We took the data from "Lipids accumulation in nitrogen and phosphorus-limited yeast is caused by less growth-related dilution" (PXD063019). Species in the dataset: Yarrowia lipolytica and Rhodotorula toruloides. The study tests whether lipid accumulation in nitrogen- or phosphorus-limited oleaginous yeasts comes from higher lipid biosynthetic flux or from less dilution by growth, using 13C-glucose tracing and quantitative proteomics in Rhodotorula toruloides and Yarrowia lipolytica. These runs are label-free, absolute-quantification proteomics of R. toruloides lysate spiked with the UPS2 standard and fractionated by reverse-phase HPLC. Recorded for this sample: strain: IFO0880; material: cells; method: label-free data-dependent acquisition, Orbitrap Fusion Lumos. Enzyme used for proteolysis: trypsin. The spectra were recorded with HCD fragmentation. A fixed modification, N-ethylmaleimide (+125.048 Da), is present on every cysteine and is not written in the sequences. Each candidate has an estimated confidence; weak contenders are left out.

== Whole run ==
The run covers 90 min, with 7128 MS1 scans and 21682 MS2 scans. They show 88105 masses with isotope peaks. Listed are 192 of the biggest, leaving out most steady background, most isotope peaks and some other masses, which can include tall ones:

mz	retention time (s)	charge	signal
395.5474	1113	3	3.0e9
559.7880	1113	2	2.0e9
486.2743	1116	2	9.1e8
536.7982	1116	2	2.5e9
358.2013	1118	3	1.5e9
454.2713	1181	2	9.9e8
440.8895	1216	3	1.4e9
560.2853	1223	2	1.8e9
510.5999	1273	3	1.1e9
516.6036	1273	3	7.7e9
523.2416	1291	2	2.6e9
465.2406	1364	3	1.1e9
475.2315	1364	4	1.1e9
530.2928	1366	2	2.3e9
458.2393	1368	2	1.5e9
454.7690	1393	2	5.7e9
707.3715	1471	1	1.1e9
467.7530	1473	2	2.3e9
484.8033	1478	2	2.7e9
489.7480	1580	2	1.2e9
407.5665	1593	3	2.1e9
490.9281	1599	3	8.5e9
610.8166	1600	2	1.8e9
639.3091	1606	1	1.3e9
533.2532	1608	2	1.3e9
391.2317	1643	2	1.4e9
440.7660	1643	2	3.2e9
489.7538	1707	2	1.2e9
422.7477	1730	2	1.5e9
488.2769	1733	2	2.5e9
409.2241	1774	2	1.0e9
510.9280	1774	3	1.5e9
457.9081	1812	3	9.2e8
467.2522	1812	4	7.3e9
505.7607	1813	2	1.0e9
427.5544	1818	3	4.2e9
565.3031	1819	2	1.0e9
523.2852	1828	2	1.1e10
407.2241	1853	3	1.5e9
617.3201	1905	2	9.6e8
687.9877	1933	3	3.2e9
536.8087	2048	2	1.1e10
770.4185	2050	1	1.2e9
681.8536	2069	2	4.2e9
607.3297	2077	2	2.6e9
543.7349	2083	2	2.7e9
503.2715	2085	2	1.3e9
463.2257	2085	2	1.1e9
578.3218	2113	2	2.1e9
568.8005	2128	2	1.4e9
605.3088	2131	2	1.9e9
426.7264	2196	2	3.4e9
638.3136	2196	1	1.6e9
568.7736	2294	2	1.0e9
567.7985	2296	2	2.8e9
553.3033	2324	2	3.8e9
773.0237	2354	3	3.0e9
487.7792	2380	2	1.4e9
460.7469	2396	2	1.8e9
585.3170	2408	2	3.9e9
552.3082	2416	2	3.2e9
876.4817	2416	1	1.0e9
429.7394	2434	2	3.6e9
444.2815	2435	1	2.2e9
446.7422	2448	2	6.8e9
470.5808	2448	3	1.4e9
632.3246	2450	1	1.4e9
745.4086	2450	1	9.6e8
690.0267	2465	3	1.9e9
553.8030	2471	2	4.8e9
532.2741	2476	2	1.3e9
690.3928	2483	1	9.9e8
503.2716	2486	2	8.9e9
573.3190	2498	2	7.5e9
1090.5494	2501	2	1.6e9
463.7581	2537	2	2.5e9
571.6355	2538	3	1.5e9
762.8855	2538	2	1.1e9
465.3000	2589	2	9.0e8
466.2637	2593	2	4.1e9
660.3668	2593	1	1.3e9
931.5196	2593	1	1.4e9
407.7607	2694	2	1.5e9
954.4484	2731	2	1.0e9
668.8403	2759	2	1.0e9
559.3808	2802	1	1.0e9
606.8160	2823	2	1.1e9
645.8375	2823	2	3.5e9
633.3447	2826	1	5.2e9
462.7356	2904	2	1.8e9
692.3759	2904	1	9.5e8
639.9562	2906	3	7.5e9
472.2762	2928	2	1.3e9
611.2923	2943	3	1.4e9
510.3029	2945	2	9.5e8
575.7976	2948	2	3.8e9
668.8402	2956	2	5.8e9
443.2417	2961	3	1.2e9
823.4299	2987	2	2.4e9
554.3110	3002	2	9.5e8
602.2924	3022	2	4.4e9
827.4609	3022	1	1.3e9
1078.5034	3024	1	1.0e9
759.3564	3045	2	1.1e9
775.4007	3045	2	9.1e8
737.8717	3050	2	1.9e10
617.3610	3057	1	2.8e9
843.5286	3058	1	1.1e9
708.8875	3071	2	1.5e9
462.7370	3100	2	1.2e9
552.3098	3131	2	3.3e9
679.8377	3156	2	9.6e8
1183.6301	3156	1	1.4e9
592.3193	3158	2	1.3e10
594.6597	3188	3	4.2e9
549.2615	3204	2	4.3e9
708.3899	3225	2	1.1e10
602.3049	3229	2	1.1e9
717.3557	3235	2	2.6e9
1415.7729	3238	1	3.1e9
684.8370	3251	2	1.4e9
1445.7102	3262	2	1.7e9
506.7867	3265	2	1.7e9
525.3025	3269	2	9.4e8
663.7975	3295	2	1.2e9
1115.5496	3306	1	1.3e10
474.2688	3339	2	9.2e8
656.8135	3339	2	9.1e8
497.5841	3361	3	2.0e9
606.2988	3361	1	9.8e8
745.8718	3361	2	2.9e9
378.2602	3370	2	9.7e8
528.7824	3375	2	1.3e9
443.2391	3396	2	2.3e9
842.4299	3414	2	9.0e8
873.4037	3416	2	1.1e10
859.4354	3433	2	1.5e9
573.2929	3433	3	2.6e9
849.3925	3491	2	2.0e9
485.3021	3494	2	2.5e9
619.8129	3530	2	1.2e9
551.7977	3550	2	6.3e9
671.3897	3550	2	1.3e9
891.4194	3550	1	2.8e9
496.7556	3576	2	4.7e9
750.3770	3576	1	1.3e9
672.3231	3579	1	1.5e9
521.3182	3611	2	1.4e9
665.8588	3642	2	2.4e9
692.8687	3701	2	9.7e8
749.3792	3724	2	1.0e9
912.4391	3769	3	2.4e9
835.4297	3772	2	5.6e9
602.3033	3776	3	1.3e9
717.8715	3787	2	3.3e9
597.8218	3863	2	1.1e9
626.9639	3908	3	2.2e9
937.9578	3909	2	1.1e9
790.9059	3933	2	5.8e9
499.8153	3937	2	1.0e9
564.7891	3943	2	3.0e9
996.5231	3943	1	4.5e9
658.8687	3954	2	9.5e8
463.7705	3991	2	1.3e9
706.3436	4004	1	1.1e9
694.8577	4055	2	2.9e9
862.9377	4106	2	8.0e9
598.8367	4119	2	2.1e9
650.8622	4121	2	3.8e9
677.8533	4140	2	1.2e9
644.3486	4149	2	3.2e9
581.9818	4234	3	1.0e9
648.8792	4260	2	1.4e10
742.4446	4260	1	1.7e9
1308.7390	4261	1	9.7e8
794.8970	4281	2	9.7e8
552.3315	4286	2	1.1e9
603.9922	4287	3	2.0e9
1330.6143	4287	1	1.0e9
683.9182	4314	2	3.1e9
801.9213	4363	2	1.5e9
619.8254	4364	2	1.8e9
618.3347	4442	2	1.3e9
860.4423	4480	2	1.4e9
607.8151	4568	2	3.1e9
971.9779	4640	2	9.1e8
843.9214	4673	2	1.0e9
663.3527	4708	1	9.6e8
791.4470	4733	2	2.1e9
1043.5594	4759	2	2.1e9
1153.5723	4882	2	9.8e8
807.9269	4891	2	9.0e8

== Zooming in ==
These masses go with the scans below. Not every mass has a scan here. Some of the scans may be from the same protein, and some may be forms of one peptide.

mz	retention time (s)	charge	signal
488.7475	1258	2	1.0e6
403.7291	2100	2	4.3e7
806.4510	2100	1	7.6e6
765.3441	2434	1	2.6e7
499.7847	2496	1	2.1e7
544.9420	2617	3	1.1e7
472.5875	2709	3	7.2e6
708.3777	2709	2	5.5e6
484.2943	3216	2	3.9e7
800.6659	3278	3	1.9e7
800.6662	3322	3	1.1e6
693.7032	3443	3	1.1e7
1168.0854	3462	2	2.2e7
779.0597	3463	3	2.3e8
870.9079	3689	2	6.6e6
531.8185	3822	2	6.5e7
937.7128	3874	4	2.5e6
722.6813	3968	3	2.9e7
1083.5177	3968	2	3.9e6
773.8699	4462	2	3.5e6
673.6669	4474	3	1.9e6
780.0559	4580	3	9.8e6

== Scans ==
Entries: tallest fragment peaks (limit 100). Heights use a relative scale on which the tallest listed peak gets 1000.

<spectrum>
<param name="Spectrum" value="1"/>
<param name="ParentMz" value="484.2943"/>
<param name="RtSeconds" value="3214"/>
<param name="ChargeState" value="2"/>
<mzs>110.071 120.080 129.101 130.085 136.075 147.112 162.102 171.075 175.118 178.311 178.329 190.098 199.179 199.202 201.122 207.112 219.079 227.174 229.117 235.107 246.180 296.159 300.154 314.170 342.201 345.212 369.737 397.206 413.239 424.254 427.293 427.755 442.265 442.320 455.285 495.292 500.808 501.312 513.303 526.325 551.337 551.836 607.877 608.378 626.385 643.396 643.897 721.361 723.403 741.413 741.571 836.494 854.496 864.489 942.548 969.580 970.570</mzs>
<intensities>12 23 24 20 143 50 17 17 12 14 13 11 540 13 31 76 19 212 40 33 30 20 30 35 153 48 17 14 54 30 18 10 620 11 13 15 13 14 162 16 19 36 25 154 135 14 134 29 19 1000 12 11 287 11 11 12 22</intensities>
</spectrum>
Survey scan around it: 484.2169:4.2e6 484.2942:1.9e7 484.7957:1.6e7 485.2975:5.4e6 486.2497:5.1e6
Matched peaks: y1 +K = 147.112, y3 +PT = 345.212, y4 +P = 442.265, y5 +A = 513.303, y6 +L = 626.385, y7 +D = 741.413, y8 +L = 854.496, y8++ = 427.755, b2 +IL = 227.174, b3 +D = 342.201, b4 +L = 455.285, b5 +A = 526.325, y1-H2O = 129.101, y1-NH3 = 130.085, y4-H2O = 424.254, y5-H2O = 495.292, y6-H2O = 608.378, y7-H2O = 723.403, y8-H2O = 836.494, a2 = 199.179, a4 = 427.293, internal-LD-CO = 201.122, internal-LD = 229.117, internal-PPT = 296.159, internal-DLA = 300.154, internal-DLAP = 397.206, internal-LDLA = 413.239
ID: ILDLAPPTK
Probability correct: 99%

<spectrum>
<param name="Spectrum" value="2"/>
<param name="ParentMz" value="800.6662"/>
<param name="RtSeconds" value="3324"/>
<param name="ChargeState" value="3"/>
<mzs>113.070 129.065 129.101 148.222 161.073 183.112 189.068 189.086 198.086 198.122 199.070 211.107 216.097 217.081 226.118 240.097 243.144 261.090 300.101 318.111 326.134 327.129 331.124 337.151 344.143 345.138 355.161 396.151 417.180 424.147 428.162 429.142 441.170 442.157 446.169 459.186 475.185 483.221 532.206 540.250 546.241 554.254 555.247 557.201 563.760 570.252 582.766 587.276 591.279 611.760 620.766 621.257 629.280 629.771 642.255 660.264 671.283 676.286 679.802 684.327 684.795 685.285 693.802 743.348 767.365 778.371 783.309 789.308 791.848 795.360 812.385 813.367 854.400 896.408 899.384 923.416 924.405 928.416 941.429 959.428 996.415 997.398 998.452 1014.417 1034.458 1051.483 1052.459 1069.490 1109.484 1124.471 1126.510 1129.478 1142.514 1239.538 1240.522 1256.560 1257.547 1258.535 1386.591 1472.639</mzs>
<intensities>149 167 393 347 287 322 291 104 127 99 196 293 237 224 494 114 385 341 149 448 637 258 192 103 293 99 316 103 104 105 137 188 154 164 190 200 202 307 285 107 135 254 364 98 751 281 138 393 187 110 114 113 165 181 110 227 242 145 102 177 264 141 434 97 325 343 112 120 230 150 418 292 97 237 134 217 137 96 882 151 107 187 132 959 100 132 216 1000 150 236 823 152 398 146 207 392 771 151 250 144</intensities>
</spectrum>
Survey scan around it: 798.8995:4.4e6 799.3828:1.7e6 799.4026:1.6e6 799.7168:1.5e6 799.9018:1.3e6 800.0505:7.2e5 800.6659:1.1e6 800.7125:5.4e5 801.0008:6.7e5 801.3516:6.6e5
Matched peaks: y4 = 554.254, y7 +GGV = 767.365, y8 +E = 896.408, y9 +C = 1124.471, b10 = 959.428
ID: GSYHGDTIGAMDACEGGVYSER
Probability correct: 60%
Other candidates: none of these (confidence 40%)

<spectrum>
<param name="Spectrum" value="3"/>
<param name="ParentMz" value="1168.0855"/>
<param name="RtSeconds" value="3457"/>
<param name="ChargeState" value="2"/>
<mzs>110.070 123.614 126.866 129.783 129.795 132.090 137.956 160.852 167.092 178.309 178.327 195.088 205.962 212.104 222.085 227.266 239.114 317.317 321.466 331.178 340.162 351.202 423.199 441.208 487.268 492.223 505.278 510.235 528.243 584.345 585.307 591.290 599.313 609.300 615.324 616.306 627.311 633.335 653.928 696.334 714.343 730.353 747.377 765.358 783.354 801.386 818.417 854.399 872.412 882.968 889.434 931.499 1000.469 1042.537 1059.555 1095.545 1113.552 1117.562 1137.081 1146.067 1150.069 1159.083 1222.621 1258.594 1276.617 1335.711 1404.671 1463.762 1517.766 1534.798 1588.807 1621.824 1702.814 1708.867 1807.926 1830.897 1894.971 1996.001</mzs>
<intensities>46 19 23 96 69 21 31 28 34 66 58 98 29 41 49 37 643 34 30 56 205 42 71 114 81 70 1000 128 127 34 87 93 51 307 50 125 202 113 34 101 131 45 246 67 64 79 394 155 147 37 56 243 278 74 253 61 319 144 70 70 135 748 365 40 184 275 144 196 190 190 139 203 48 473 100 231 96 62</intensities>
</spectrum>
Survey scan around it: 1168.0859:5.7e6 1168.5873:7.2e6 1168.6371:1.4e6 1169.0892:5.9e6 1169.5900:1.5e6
Matched peaks: y3 +GFK = 351.202, y5 +PG = 505.278, y6 +Q = 633.335, y7 +N = 747.377, y8 +A = 818.417, y9 +L = 931.499, y10 +Q = 1059.555, y11 +Y = 1222.621, y12 +L = 1335.711, y13 +Q = 1463.762, y14 +A = 1534.798, y15 +S = 1621.824, y16 +S = 1708.867, y17 +V = 1807.926, y18 +S = 1894.971, y19 +T = 1996.001, y21++ +HT = 1117.562, b2 +TH = 239.114, b3 +T = 340.162, b4 +T = 441.208, b5 +S = 528.243, b6 +V = 627.311, b7 +S = 714.343, b9 +SA = 872.412, b10 +Q = 1000.469, b11 +L = 1113.552, b12 +Y = 1276.617, b13 +Q = 1404.671, b14 +L = 1517.766, b15 +A = 1588.807, b17 +NQ = 1830.897, y6-NH3 = 616.306, y7-NH3 = 730.353, y10-NH3 = 1042.537, b4-H2O = 423.199, b5-H2O = 510.235, b6-H2O = 609.300, b7-H2O = 696.334, b8-H2O = 783.354, b9-H2O = 854.399, b11-H2O = 1095.545, b12-H2O = 1258.594, a6 = 599.313, prec-H2O++ = 1159.083, internal-PGG = 212.104, immonium H = 110.070
ID: THTTSVSSAQLYQLANQPGGFK
Probability correct: 99%

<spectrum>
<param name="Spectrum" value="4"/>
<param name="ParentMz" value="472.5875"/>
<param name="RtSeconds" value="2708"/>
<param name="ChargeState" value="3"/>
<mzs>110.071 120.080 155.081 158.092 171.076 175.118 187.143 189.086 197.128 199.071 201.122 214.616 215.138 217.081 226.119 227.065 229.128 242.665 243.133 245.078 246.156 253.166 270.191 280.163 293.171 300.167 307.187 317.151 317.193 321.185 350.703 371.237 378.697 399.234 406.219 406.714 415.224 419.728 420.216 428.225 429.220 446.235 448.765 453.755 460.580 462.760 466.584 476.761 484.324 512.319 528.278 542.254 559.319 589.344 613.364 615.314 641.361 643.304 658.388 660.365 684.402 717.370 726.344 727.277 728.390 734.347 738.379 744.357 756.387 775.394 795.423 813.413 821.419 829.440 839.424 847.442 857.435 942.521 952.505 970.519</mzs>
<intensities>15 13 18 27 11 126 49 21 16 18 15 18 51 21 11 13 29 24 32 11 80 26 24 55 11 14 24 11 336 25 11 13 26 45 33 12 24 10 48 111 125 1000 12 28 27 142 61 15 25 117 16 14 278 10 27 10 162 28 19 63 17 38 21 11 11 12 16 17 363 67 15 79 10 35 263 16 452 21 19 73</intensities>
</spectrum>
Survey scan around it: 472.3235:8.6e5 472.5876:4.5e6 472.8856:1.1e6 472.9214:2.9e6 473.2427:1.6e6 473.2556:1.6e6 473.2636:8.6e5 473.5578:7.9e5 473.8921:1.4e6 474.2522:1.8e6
Matched peaks: y1 +R = 175.118, y2 +A = 246.156, y3 +A = 317.193, y4 +E = 446.235, y5 +L = 559.319, y5++ = 280.163, y6 +T = 660.365, y7 +D = 775.394, b2 +IR = 270.191, b3 +E = 399.234, b4 +L = 512.319, b5 +E = 641.361, b5++ = 321.185, b6 +D = 756.387, b6++ = 378.697, b7 +T = 857.435, b7++ = 429.220, b8 +L = 970.519, y1-NH3 = 158.092, y2-NH3 = 229.128, y3-NH3 = 300.167, y4-H2O = 428.225, y4-H2O++ = 214.616, b2-NH3 = 253.166, b6-H2O = 738.379, b7-H2O = 839.424, b7-H2O++ = 420.216, b8-H2O = 952.505, b8-H2O++ = 476.761, a3 = 371.237, a4 = 484.324, a5 = 613.364, a6 = 728.390, a7 = 829.440, a8 = 942.521, prec-H2O+++ = 466.584, internal-TL-CO = 187.143, internal-DT-CO = 189.086, internal-TL-H2O = 197.128, internal-DT-H2O = 199.071, internal-TL = 215.138, internal-DT = 217.081, internal-ED-H2O = 227.065, internal-EL = 243.133, internal-ED = 245.078, internal-RELE = 528.278
ID: IRELEDTLEAAR
Probability correct: 99%

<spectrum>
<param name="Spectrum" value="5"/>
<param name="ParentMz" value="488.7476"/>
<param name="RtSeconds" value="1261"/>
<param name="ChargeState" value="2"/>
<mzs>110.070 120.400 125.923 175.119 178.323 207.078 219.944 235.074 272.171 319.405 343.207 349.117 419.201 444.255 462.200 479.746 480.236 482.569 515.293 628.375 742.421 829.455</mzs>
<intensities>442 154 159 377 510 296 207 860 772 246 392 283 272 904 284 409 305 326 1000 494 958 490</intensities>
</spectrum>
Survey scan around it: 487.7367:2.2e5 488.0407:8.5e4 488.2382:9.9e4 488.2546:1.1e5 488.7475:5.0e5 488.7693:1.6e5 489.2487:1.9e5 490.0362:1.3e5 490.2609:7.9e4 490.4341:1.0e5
Matched peaks: y1 +R = 175.119, y2 +P = 272.171, y3 +A = 343.207, y4 +T = 444.255, y5 +A = 515.293, y6 +L = 628.375, y7 +N = 742.421, y8 +S = 829.455, b2 +M(+15.99)S = 235.074, b3 +N = 349.117, b4 +L = 462.200, a2 = 207.078, prec-H2O++ = 479.746, prec-NH3++ = 480.236
ID: M(+15.99)SNLATAPR
Probability correct: 99%

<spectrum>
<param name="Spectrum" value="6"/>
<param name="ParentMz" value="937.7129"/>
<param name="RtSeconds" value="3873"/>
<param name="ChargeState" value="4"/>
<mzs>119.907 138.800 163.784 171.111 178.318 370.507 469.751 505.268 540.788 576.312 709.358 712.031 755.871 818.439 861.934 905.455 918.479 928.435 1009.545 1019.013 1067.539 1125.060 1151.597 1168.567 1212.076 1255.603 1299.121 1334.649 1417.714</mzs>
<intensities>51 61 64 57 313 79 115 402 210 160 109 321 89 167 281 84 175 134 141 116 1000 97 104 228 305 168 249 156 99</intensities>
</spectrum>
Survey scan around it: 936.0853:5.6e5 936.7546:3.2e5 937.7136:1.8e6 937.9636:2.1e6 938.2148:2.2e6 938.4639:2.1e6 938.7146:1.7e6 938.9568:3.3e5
Matched peaks: y13 = 1417.714, y13++ = 709.358, y16++ +SFA = 861.934, y17++ +L = 918.479, y19++ +NS = 1019.013, y20++ +P = 1067.539, y20+++ = 712.031, y21++ +D = 1125.060, y22++ +S = 1168.567, y23++ +S = 1212.076, y24++ +S = 1255.603, y25++ +S = 1299.121, y26++ +A = 1334.649, b10 = 1009.545, b12 +AA = 1151.597, a2 = 171.111
ID: TPIAQLEANAAASSSSDPNSLSFAPVTHHNASGLTQR
Probability correct: 90%

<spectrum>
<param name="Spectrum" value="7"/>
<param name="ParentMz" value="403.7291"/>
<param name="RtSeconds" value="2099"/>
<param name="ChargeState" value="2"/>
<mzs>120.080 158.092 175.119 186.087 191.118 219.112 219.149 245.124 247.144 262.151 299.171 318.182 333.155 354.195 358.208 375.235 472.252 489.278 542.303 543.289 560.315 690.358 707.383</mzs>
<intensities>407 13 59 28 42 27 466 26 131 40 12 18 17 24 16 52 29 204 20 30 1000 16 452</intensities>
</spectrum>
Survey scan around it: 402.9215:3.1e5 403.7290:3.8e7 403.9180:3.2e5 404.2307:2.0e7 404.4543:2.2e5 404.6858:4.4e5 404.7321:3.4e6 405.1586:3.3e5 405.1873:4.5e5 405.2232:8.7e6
Matched peaks: y1 +R = 175.119, y2 +S = 262.151, y3 +L = 375.235, y4 +N = 489.278, y5 +A = 560.315, y6 +F = 707.383, y6++ = 354.195, b2 +VF = 247.144, b3 +A = 318.182, y1-NH3 = 158.092, y2-NH3 = 245.124, y3-NH3 = 358.208, y4-NH3 = 472.252, y5-H2O = 542.303, y5-NH3 = 543.289, y6-NH3 = 690.358, a2 = 219.149, internal-AN = 186.087, internal-FA-CO = 191.118, internal-FA = 219.112, internal-ANL = 299.171, internal-FAN = 333.155, immonium F = 120.080
ID: VFANLSR
Probability correct: 99%

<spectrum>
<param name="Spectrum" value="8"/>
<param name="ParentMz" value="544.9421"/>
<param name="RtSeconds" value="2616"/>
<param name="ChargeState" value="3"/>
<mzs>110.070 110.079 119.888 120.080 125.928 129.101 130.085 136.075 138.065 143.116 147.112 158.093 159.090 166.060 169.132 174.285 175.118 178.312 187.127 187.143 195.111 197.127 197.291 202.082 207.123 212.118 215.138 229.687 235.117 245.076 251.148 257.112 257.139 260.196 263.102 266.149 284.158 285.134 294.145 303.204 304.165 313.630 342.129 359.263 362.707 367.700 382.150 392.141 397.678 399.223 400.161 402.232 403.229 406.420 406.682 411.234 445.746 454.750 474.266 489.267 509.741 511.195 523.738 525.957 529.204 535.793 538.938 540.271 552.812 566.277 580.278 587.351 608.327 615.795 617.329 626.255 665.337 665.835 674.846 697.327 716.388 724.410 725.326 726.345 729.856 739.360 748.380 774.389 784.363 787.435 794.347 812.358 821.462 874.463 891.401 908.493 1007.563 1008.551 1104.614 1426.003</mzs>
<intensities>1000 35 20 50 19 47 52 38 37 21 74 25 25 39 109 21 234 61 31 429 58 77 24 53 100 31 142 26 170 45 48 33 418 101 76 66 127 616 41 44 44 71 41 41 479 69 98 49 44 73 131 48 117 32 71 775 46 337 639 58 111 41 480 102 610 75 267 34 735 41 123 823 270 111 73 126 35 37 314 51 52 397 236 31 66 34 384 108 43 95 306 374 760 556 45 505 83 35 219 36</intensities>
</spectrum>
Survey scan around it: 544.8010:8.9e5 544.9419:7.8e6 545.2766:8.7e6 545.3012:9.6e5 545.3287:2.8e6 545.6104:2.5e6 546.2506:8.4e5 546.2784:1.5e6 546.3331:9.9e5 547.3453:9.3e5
Matched peaks: y1 +R = 175.118, y2 +E = 304.165, y3 +V = 403.229, y4 +A = 474.266, y5 +L = 587.351, y6 +H = 724.410, y6++ = 362.707, y7 +P = 821.462, y7++ = 411.234, y8 +S = 908.493, y8++ = 454.750, y9 +V = 1007.563, y10 +P = 1104.614, y10++ = 552.812, y11++ +E = 617.329, y12++ +D = 674.846, y13++ +F = 748.380, b2 +HF = 285.134, b3 +D = 400.161, b4 +E = 529.204, b5 +P = 626.255, b5++ = 313.630, b6 +V = 725.326, b7 +S = 812.358, b7++ = 406.682, b9++ +PH = 523.738, b10++ +L = 580.278, b11++ +A = 615.795, b12++ +V = 665.337, b13++ +E = 729.856, y1-NH3 = 158.093, y7-H2O++ = 402.232, y8-H2O++ = 445.746, y11-H2O++ = 608.327, y12-H2O++ = 665.835, b3-H2O = 382.150, b4-H2O = 511.195, b7-H2O = 794.347, b7-H2O++ = 397.678, b8-H2O = 891.401, a2 = 257.139, a6 = 697.327, a7 = 784.363, prec-H2O+++ = 538.938, internal-PV-CO = 169.132, internal-PV = 197.127, internal-PH-CO = 207.123, internal-PH = 235.117, internal-DE = 245.076, internal-HL = 251.148, internal-FD = 263.102, internal-PVS-H2O = 266.149, internal-PVS = 284.158, internal-DEP = 342.129, immonium H = 110.070, immonium F = 120.080
ID: HFDEPVSPHLAVER
Probability correct: 99%

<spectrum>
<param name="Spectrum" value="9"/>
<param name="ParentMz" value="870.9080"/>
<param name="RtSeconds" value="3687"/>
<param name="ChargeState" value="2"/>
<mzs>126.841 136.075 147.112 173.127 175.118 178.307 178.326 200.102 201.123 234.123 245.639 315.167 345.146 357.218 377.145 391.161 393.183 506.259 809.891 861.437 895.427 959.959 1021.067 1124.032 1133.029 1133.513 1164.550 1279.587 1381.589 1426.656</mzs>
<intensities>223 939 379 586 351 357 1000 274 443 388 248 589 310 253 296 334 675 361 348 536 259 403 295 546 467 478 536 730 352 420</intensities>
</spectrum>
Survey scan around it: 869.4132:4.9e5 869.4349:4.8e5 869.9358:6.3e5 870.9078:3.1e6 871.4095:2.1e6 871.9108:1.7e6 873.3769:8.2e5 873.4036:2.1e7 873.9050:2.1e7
Matched peaks: none
ID: none found

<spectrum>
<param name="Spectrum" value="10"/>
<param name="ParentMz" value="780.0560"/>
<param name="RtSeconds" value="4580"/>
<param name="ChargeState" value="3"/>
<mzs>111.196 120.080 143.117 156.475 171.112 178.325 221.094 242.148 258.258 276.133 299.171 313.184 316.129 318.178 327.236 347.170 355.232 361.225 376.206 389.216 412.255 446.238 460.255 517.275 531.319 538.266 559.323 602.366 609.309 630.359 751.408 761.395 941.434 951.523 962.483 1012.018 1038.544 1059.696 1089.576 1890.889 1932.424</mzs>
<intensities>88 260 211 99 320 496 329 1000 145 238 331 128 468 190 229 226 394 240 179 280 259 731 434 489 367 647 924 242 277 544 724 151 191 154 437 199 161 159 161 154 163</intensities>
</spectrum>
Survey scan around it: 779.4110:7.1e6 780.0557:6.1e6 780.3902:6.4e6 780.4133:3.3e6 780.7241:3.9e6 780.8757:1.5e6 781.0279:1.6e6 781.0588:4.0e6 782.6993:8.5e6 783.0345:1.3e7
Matched peaks: y5++ = 299.171, y7 +PG = 751.408, y7++ = 376.206, y9 +SL = 951.523, y19++ = 962.483, y20++ +V = 1012.018, b2 +WE = 316.129
ID: WEVPDSLASSDLSSLPGAEHLK
Probability correct: 90%

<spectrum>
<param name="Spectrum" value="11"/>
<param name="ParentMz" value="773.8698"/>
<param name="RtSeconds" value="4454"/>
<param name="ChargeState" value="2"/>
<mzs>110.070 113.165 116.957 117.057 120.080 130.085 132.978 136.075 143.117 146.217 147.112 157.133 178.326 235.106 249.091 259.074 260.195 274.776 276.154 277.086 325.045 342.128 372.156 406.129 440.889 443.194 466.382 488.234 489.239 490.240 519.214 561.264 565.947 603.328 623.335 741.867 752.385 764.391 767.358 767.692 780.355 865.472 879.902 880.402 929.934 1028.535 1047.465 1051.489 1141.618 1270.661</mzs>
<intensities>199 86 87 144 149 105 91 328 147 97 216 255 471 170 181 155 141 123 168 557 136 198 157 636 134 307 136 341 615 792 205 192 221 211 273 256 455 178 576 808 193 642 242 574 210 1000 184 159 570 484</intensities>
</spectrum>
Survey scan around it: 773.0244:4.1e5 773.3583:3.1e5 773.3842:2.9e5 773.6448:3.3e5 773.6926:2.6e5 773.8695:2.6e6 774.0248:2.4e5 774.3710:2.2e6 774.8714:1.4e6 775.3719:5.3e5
Matched peaks: y1 +K = 147.112, y2 +I = 260.195, y6 = 752.385, y7 +I = 865.472, y8 +Y = 1028.535, y9 +L = 1141.618, y10 +E = 1270.661, b2 +M(+15.99)E = 277.086, b3 +E = 406.129, b4 +L = 519.214, y1-NH3 = 130.085, b2-H2O = 259.074, b3-CH4SO = 342.128, a2 = 249.091, immonium F = 120.080, immonium Y = 136.075
ID: M(+15.99)EELYIESFEIK
Probability correct: 99%

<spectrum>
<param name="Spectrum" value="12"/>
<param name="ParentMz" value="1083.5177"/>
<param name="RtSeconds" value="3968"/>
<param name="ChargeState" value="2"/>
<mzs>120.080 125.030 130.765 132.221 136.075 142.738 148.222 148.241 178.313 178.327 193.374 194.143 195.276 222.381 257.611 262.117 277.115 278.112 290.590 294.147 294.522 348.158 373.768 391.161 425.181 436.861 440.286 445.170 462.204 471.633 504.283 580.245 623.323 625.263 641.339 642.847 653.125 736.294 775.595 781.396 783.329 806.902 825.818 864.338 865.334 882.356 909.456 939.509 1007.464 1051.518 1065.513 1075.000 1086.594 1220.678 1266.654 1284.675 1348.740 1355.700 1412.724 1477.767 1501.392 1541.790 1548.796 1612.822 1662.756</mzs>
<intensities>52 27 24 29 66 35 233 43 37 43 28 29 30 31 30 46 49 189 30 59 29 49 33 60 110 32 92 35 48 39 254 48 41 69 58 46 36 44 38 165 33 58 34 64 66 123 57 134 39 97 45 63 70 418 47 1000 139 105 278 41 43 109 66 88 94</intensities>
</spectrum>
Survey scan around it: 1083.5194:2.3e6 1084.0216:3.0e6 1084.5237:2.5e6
Matched peaks: y2 +M(+15.99)K = 294.147, y4 +PL = 504.283, y5 +H = 641.339, y9 = 939.509, y10 +F = 1086.594, y12 +PT = 1284.675, y12++ = 642.847, y13 +A = 1355.700, y14 +G = 1412.724, y15 +E = 1541.790, y16 +A = 1612.822, y16++ = 806.902, b2 +YN = 278.112, b3 +F = 425.181, b5 +EA = 625.263, b8 +EGA = 882.356, b16 = 1662.756, y4-CH4SO = 440.286, y12-CH4SO = 1220.678, y12-H2O = 1266.654, y14-CH4SO = 1348.740, y15-CH4SO = 1477.767, b6-H2O = 736.294, b8-H2O = 864.338, b8-NH3 = 865.334, prec-CH4SO++ = 1051.518, prec-NH3++ = 1075.000, internal-NF = 262.117, internal-FE = 277.115, internal-NFE = 391.161, immonium F = 120.080, immonium Y = 136.075
ID: YNFEAEGAPTFGGALHPLM(+15.99)K
Probability correct: 99%

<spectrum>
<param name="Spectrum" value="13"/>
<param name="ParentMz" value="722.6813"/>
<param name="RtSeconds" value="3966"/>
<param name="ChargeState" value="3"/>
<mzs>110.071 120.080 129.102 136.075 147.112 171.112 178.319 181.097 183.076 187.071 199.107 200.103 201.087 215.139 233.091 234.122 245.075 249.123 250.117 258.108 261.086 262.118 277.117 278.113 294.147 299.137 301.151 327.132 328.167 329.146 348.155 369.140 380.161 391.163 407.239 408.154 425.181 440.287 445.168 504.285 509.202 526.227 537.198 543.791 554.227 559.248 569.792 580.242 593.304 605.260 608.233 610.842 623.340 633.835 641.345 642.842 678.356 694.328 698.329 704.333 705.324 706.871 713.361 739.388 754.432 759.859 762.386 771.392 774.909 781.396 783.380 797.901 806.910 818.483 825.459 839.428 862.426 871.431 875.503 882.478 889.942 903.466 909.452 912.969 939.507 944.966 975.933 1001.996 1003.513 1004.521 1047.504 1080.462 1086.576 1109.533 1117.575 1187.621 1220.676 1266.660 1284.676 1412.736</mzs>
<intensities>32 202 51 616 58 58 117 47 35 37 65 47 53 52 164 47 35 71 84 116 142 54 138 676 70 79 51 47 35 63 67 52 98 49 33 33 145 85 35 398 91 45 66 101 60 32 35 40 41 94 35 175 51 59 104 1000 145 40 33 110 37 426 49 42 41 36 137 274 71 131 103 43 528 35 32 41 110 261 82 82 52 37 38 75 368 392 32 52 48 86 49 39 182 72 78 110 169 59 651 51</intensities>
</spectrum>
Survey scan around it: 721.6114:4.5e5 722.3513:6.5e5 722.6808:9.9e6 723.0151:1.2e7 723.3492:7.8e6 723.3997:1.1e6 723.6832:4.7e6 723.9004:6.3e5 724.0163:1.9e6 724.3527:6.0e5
Same neutral mass as scan 12, in a different charge state and at about the same time. Shared peaks include that scan's y4, y5, y9, y10, y12, y12++, y14 and y16++.
Matched peaks: y1 +K = 147.112, y2 +M(+15.99) = 294.147, y4 +PL = 504.285, y5 +H = 641.345, y6 +L = 754.432, y7 +A = 825.459, y8 +G = 882.478, y9 +G = 939.507, y10 +F = 1086.576, y10++ = 543.791, y11 +T = 1187.621, y12 +P = 1284.676, y12++ = 642.842, y13++ +A = 678.356, y14 +G = 1412.736, y14++ = 706.871, y15++ +E = 771.392, y16++ +A = 806.910, y17++ +E = 871.431, y18++ +F = 944.966, y19++ +N = 1001.996, b2 +YN = 278.113, b3 +F = 425.181, b4 +E = 554.227, b10 = 1080.462, y1-H2O = 129.102, y4-CH4SO = 440.287, y8-CH4SO = 818.483, y9-CH4SO = 875.503, y12-CH4SO = 1220.676, y12-H2O = 1266.660, y12-CH4SO++ = 610.842, y12-H2O++ = 633.835, y15-CH4SO++ = 739.388, y15-H2O++ = 762.386, y16-CH4SO++ = 774.909, y16-H2O++ = 797.901, y17-CH4SO++ = 839.428, y17-H2O++ = 862.426, y18-CH4SO++ = 912.969, b2-NH3 = 261.086, b3-NH3 = 408.154, b4-NH3 = 537.198, b5-NH3 = 608.233, a2 = 250.117, a4 = 526.227, internal-PT-CO = 171.112, internal-PT-H2O = 181.097, internal-EA-H2O = 183.076, internal-EG = 187.071, internal-PT = 199.107, internal-EA = 201.087, internal-NF-CO = 234.122, internal-TF = 249.123, internal-AEG = 258.108, internal-NF = 262.118, internal-FE = 277.117, internal-AEGA = 329.146, internal-FEA = 348.155, internal-NFE = 391.163, immonium H = 110.071, immonium F = 120.080, immonium Y = 136.075
ID: YNFEAEGAPTFGGALHPLM(+15.99)K
Probability correct: 99%

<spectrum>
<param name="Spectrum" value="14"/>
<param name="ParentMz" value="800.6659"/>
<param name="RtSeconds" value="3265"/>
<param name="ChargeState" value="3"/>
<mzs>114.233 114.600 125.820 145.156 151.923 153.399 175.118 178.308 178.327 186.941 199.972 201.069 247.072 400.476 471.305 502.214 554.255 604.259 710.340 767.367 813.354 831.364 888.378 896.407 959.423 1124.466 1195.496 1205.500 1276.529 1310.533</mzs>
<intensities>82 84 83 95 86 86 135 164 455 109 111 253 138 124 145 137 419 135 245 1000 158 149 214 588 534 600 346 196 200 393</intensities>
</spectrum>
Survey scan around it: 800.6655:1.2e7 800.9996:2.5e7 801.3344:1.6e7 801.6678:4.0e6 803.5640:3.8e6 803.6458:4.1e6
Matched peaks: y1 +R = 175.118, y4 +YSE = 554.255, y6 +GV = 710.340, y7 +G = 767.367, y8 +E = 896.407, y9 +C = 1124.466, y10 +A = 1195.496, y11 +D = 1310.533, b5 = 502.214, b8 +DTI = 831.364, b9 +G = 888.378, b10 +A = 959.423, b12 +MD = 1205.500, b13 +A = 1276.529, b8-H2O = 813.354, internal-MD = 247.072
ID: GSYHGDTIGAMDACEGGVYSER
Probability correct: 99%

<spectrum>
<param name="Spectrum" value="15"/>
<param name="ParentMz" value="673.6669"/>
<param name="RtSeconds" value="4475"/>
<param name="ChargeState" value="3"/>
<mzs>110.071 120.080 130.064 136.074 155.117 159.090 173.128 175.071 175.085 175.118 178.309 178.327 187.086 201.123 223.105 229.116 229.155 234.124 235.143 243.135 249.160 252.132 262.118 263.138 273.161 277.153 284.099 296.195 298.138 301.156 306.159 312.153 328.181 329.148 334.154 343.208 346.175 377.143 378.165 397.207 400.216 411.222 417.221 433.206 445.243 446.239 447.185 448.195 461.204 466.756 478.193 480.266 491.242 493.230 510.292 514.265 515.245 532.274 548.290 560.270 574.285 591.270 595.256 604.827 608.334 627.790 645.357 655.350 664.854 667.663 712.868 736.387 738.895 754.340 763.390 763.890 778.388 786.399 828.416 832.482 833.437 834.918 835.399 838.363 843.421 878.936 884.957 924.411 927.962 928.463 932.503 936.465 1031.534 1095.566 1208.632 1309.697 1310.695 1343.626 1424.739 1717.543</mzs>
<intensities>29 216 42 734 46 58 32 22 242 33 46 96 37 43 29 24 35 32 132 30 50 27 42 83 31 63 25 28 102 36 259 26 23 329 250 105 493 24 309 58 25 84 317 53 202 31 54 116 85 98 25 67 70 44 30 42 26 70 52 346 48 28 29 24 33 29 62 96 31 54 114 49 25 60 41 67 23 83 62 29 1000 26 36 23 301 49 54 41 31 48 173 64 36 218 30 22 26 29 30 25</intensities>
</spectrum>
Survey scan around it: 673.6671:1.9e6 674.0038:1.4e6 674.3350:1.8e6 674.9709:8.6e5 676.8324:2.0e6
Matched peaks: y1 +R = 175.118, y3 +PA = 343.208, y4 +H = 480.266, y5 +Q = 608.334, y6 +Q = 736.387, y7 +P = 833.437, y7++ = 417.221, y8 +V = 932.503, y8++ = 466.756, y9 +Y = 1095.566, y9++ = 548.290, y10 +L = 1208.632, y10++ = 604.827, y11 +T = 1309.697, y11++ = 655.350, y12 +D = 1424.739, y12++ = 712.868, y13++ +F = 786.399, y14++ +N = 843.421, y15++ +W = 936.465, b2 +FW = 334.154, b3 +N = 448.195, b4 +F = 595.256, b7 +DTL = 924.411, y14-NH3++ = 834.918, y15-NH3++ = 927.962, a2 = 306.159, prec-H2O+++ = 667.663, internal-NF-CO = 234.124, internal-YV-CO = 235.143, internal-LY-CO = 249.160, internal-NF = 262.118, internal-YV = 263.138, internal-LY = 277.153, internal-NFD = 377.143, internal-NFDT = 478.193, internal-DTLY = 493.230, immonium H = 110.071, immonium F = 120.080, immonium Y = 136.074, immonium W = 159.090, y15-NH3++ 13C = 928.463, y11 13C = 1310.695
ID: FWNFDTLYVPQQHPAR
Probability correct: 99%

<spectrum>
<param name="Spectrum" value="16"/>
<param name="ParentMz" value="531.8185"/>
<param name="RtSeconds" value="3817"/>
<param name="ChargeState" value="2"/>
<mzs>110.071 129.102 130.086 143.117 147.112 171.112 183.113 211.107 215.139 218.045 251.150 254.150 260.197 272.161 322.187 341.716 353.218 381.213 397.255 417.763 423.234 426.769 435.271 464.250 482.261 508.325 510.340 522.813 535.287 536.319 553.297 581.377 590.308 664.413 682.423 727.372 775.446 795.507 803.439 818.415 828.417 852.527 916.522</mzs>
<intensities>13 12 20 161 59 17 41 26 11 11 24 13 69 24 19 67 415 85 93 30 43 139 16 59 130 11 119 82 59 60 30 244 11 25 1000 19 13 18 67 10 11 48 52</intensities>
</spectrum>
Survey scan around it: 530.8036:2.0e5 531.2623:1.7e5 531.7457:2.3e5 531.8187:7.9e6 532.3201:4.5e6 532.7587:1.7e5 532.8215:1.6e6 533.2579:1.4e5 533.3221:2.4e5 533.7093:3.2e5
Matched peaks: y1 +K = 147.112, y2 +I = 260.197, y3 +H = 397.255, y4 +L = 510.340, y5 +A = 581.377, y6 +T = 682.423, y6++ = 341.716, y7 +I = 795.507, y8 +G = 852.527, y8++ = 426.769, b2 +(-18.01)-EV = 211.107, b4 +GI = 381.213, b5 +T = 482.261, b6 +A = 553.297, b8 +LH = 803.439, b9 +I = 916.522, y1-H2O = 129.102, y1-NH3 = 130.086, y6-H2O = 664.413, y8-H2O++ = 417.763, b5-H2O = 464.250, b6-H2O = 535.287, a2 = 183.113, a4 = 353.218, a8 = 775.446, prec-H2O++ = 522.813, internal-GI-CO = 143.117, internal-GI = 171.112, internal-IT = 215.139, internal-LH = 251.150, internal-GIT-H2O = 254.150, internal-GIT = 272.161, internal-ALH = 322.187, internal-TALH = 423.234, internal-ALHI = 435.271, immonium H = 110.071
ID: (-18.01)-EVGITALHIK
Probability correct: 75%
Other candidates: none of these (confidence 25%)

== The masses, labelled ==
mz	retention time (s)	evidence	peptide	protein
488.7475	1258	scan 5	M(+15.99)SNLATAPR	Pyridoxal phosphate-dependent transferase (A0A0K3CAL6)
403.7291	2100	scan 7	VFANLSR	Pre-rRNA-processing protein PNO1 (A0A0K3CFV9)
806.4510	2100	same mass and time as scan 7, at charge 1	VFANLSR	Pre-rRNA-processing protein PNO1 (A0A0K3CFV9)
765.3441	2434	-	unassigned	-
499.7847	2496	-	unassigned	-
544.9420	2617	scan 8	HFDEPVSPHLAVER	Pyridoxal phosphate-dependent transferase (A0A0K3CAL6)
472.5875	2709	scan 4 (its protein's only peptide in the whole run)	IRELEDTLEAAR	Uncharacterized protein (A0A2T0AAU1) (rests on one peptide)
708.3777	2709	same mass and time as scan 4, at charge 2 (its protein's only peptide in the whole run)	IRELEDTLEAAR	Uncharacterized protein (A0A2T0AAU1) (rests on one peptide)
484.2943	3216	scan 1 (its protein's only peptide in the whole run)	ILDLAPPTK	Phospholipid/glycerol acyltransferase domain-containing protein (A0A2T0A4C3) (rests on one peptide)
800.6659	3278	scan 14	GSYHGDTIGAMDACEGGVYSER	Pyridoxal phosphate-dependent transferase (A0A0K3CAL6)
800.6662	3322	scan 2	GSYHGDTIGAMDACEGGVYSER (uncertain)	Pyridoxal phosphate-dependent transferase (A0A0K3CAL6), if the peptide is right
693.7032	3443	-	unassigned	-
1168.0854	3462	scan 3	THTTSVSSAQLYQLANQPGGFK	phenylalanine--tRNA ligase (A0A0K3CE56)
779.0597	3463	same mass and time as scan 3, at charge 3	THTTSVSSAQLYQLANQPGGFK	phenylalanine--tRNA ligase (A0A0K3CE56)
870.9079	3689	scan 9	unassigned	-
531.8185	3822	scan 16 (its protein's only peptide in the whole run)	(-18.01)-EVGITALHIK (uncertain)	Ribosomal protein S11-domain containing protein (A0A2T0AJK2), if the peptide is right (rests on one peptide)
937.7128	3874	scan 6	TPIAQLEANAAASSSSDPNSLSFAPVTHHNASGLTQR	Pre-rRNA-processing protein PNO1 (A0A0K3CFV9)
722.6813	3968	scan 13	YNFEAEGAPTFGGALHPLM(+15.99)K	phenylalanine--tRNA ligase (A0A0K3CE56)
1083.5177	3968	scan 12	YNFEAEGAPTFGGALHPLM(+15.99)K	phenylalanine--tRNA ligase (A0A0K3CE56)
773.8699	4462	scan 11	M(+15.99)EELYIESFEIK	Pre-rRNA-processing protein PNO1 (A0A0K3CFV9)
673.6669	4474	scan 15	FWNFDTLYVPQQHPAR	phenylalanine--tRNA ligase (A0A0K3CE56)
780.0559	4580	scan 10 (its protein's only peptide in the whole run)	WEVPDSLASSDLSSLPGAEHLK	Peptidyl-prolyl cis-trans isomerase (A0A2T0A3R7) (rests on one peptide)

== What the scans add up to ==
- Scans 3, 12, 13 and 15: 3 peptides of phenylalanine--tRNA ligase (FGENESH: predicted gene_2.491, A0A0K3CE56). These scans cover residues 238-257, 284-299 and 354-375 of its 524 residues.
- Scans 5, 8 and 14: 3 peptides of Pyridoxal phosphate-dependent transferase (FGENESH: predicted gene_3.4, A0A0K3CAL6). These scans cover residues 71-84, 256-264 and 456-477 of its 852 residues. Scan 2 may belong here too.
- Scans 6, 7 and 11: 3 peptides of Pre-rRNA-processing protein PNO1 (FGENESH: predicted gene_6.240, A0A0K3CFV9). These scans cover residues 128-164, 244-255 and 326-332 of its 341 residues.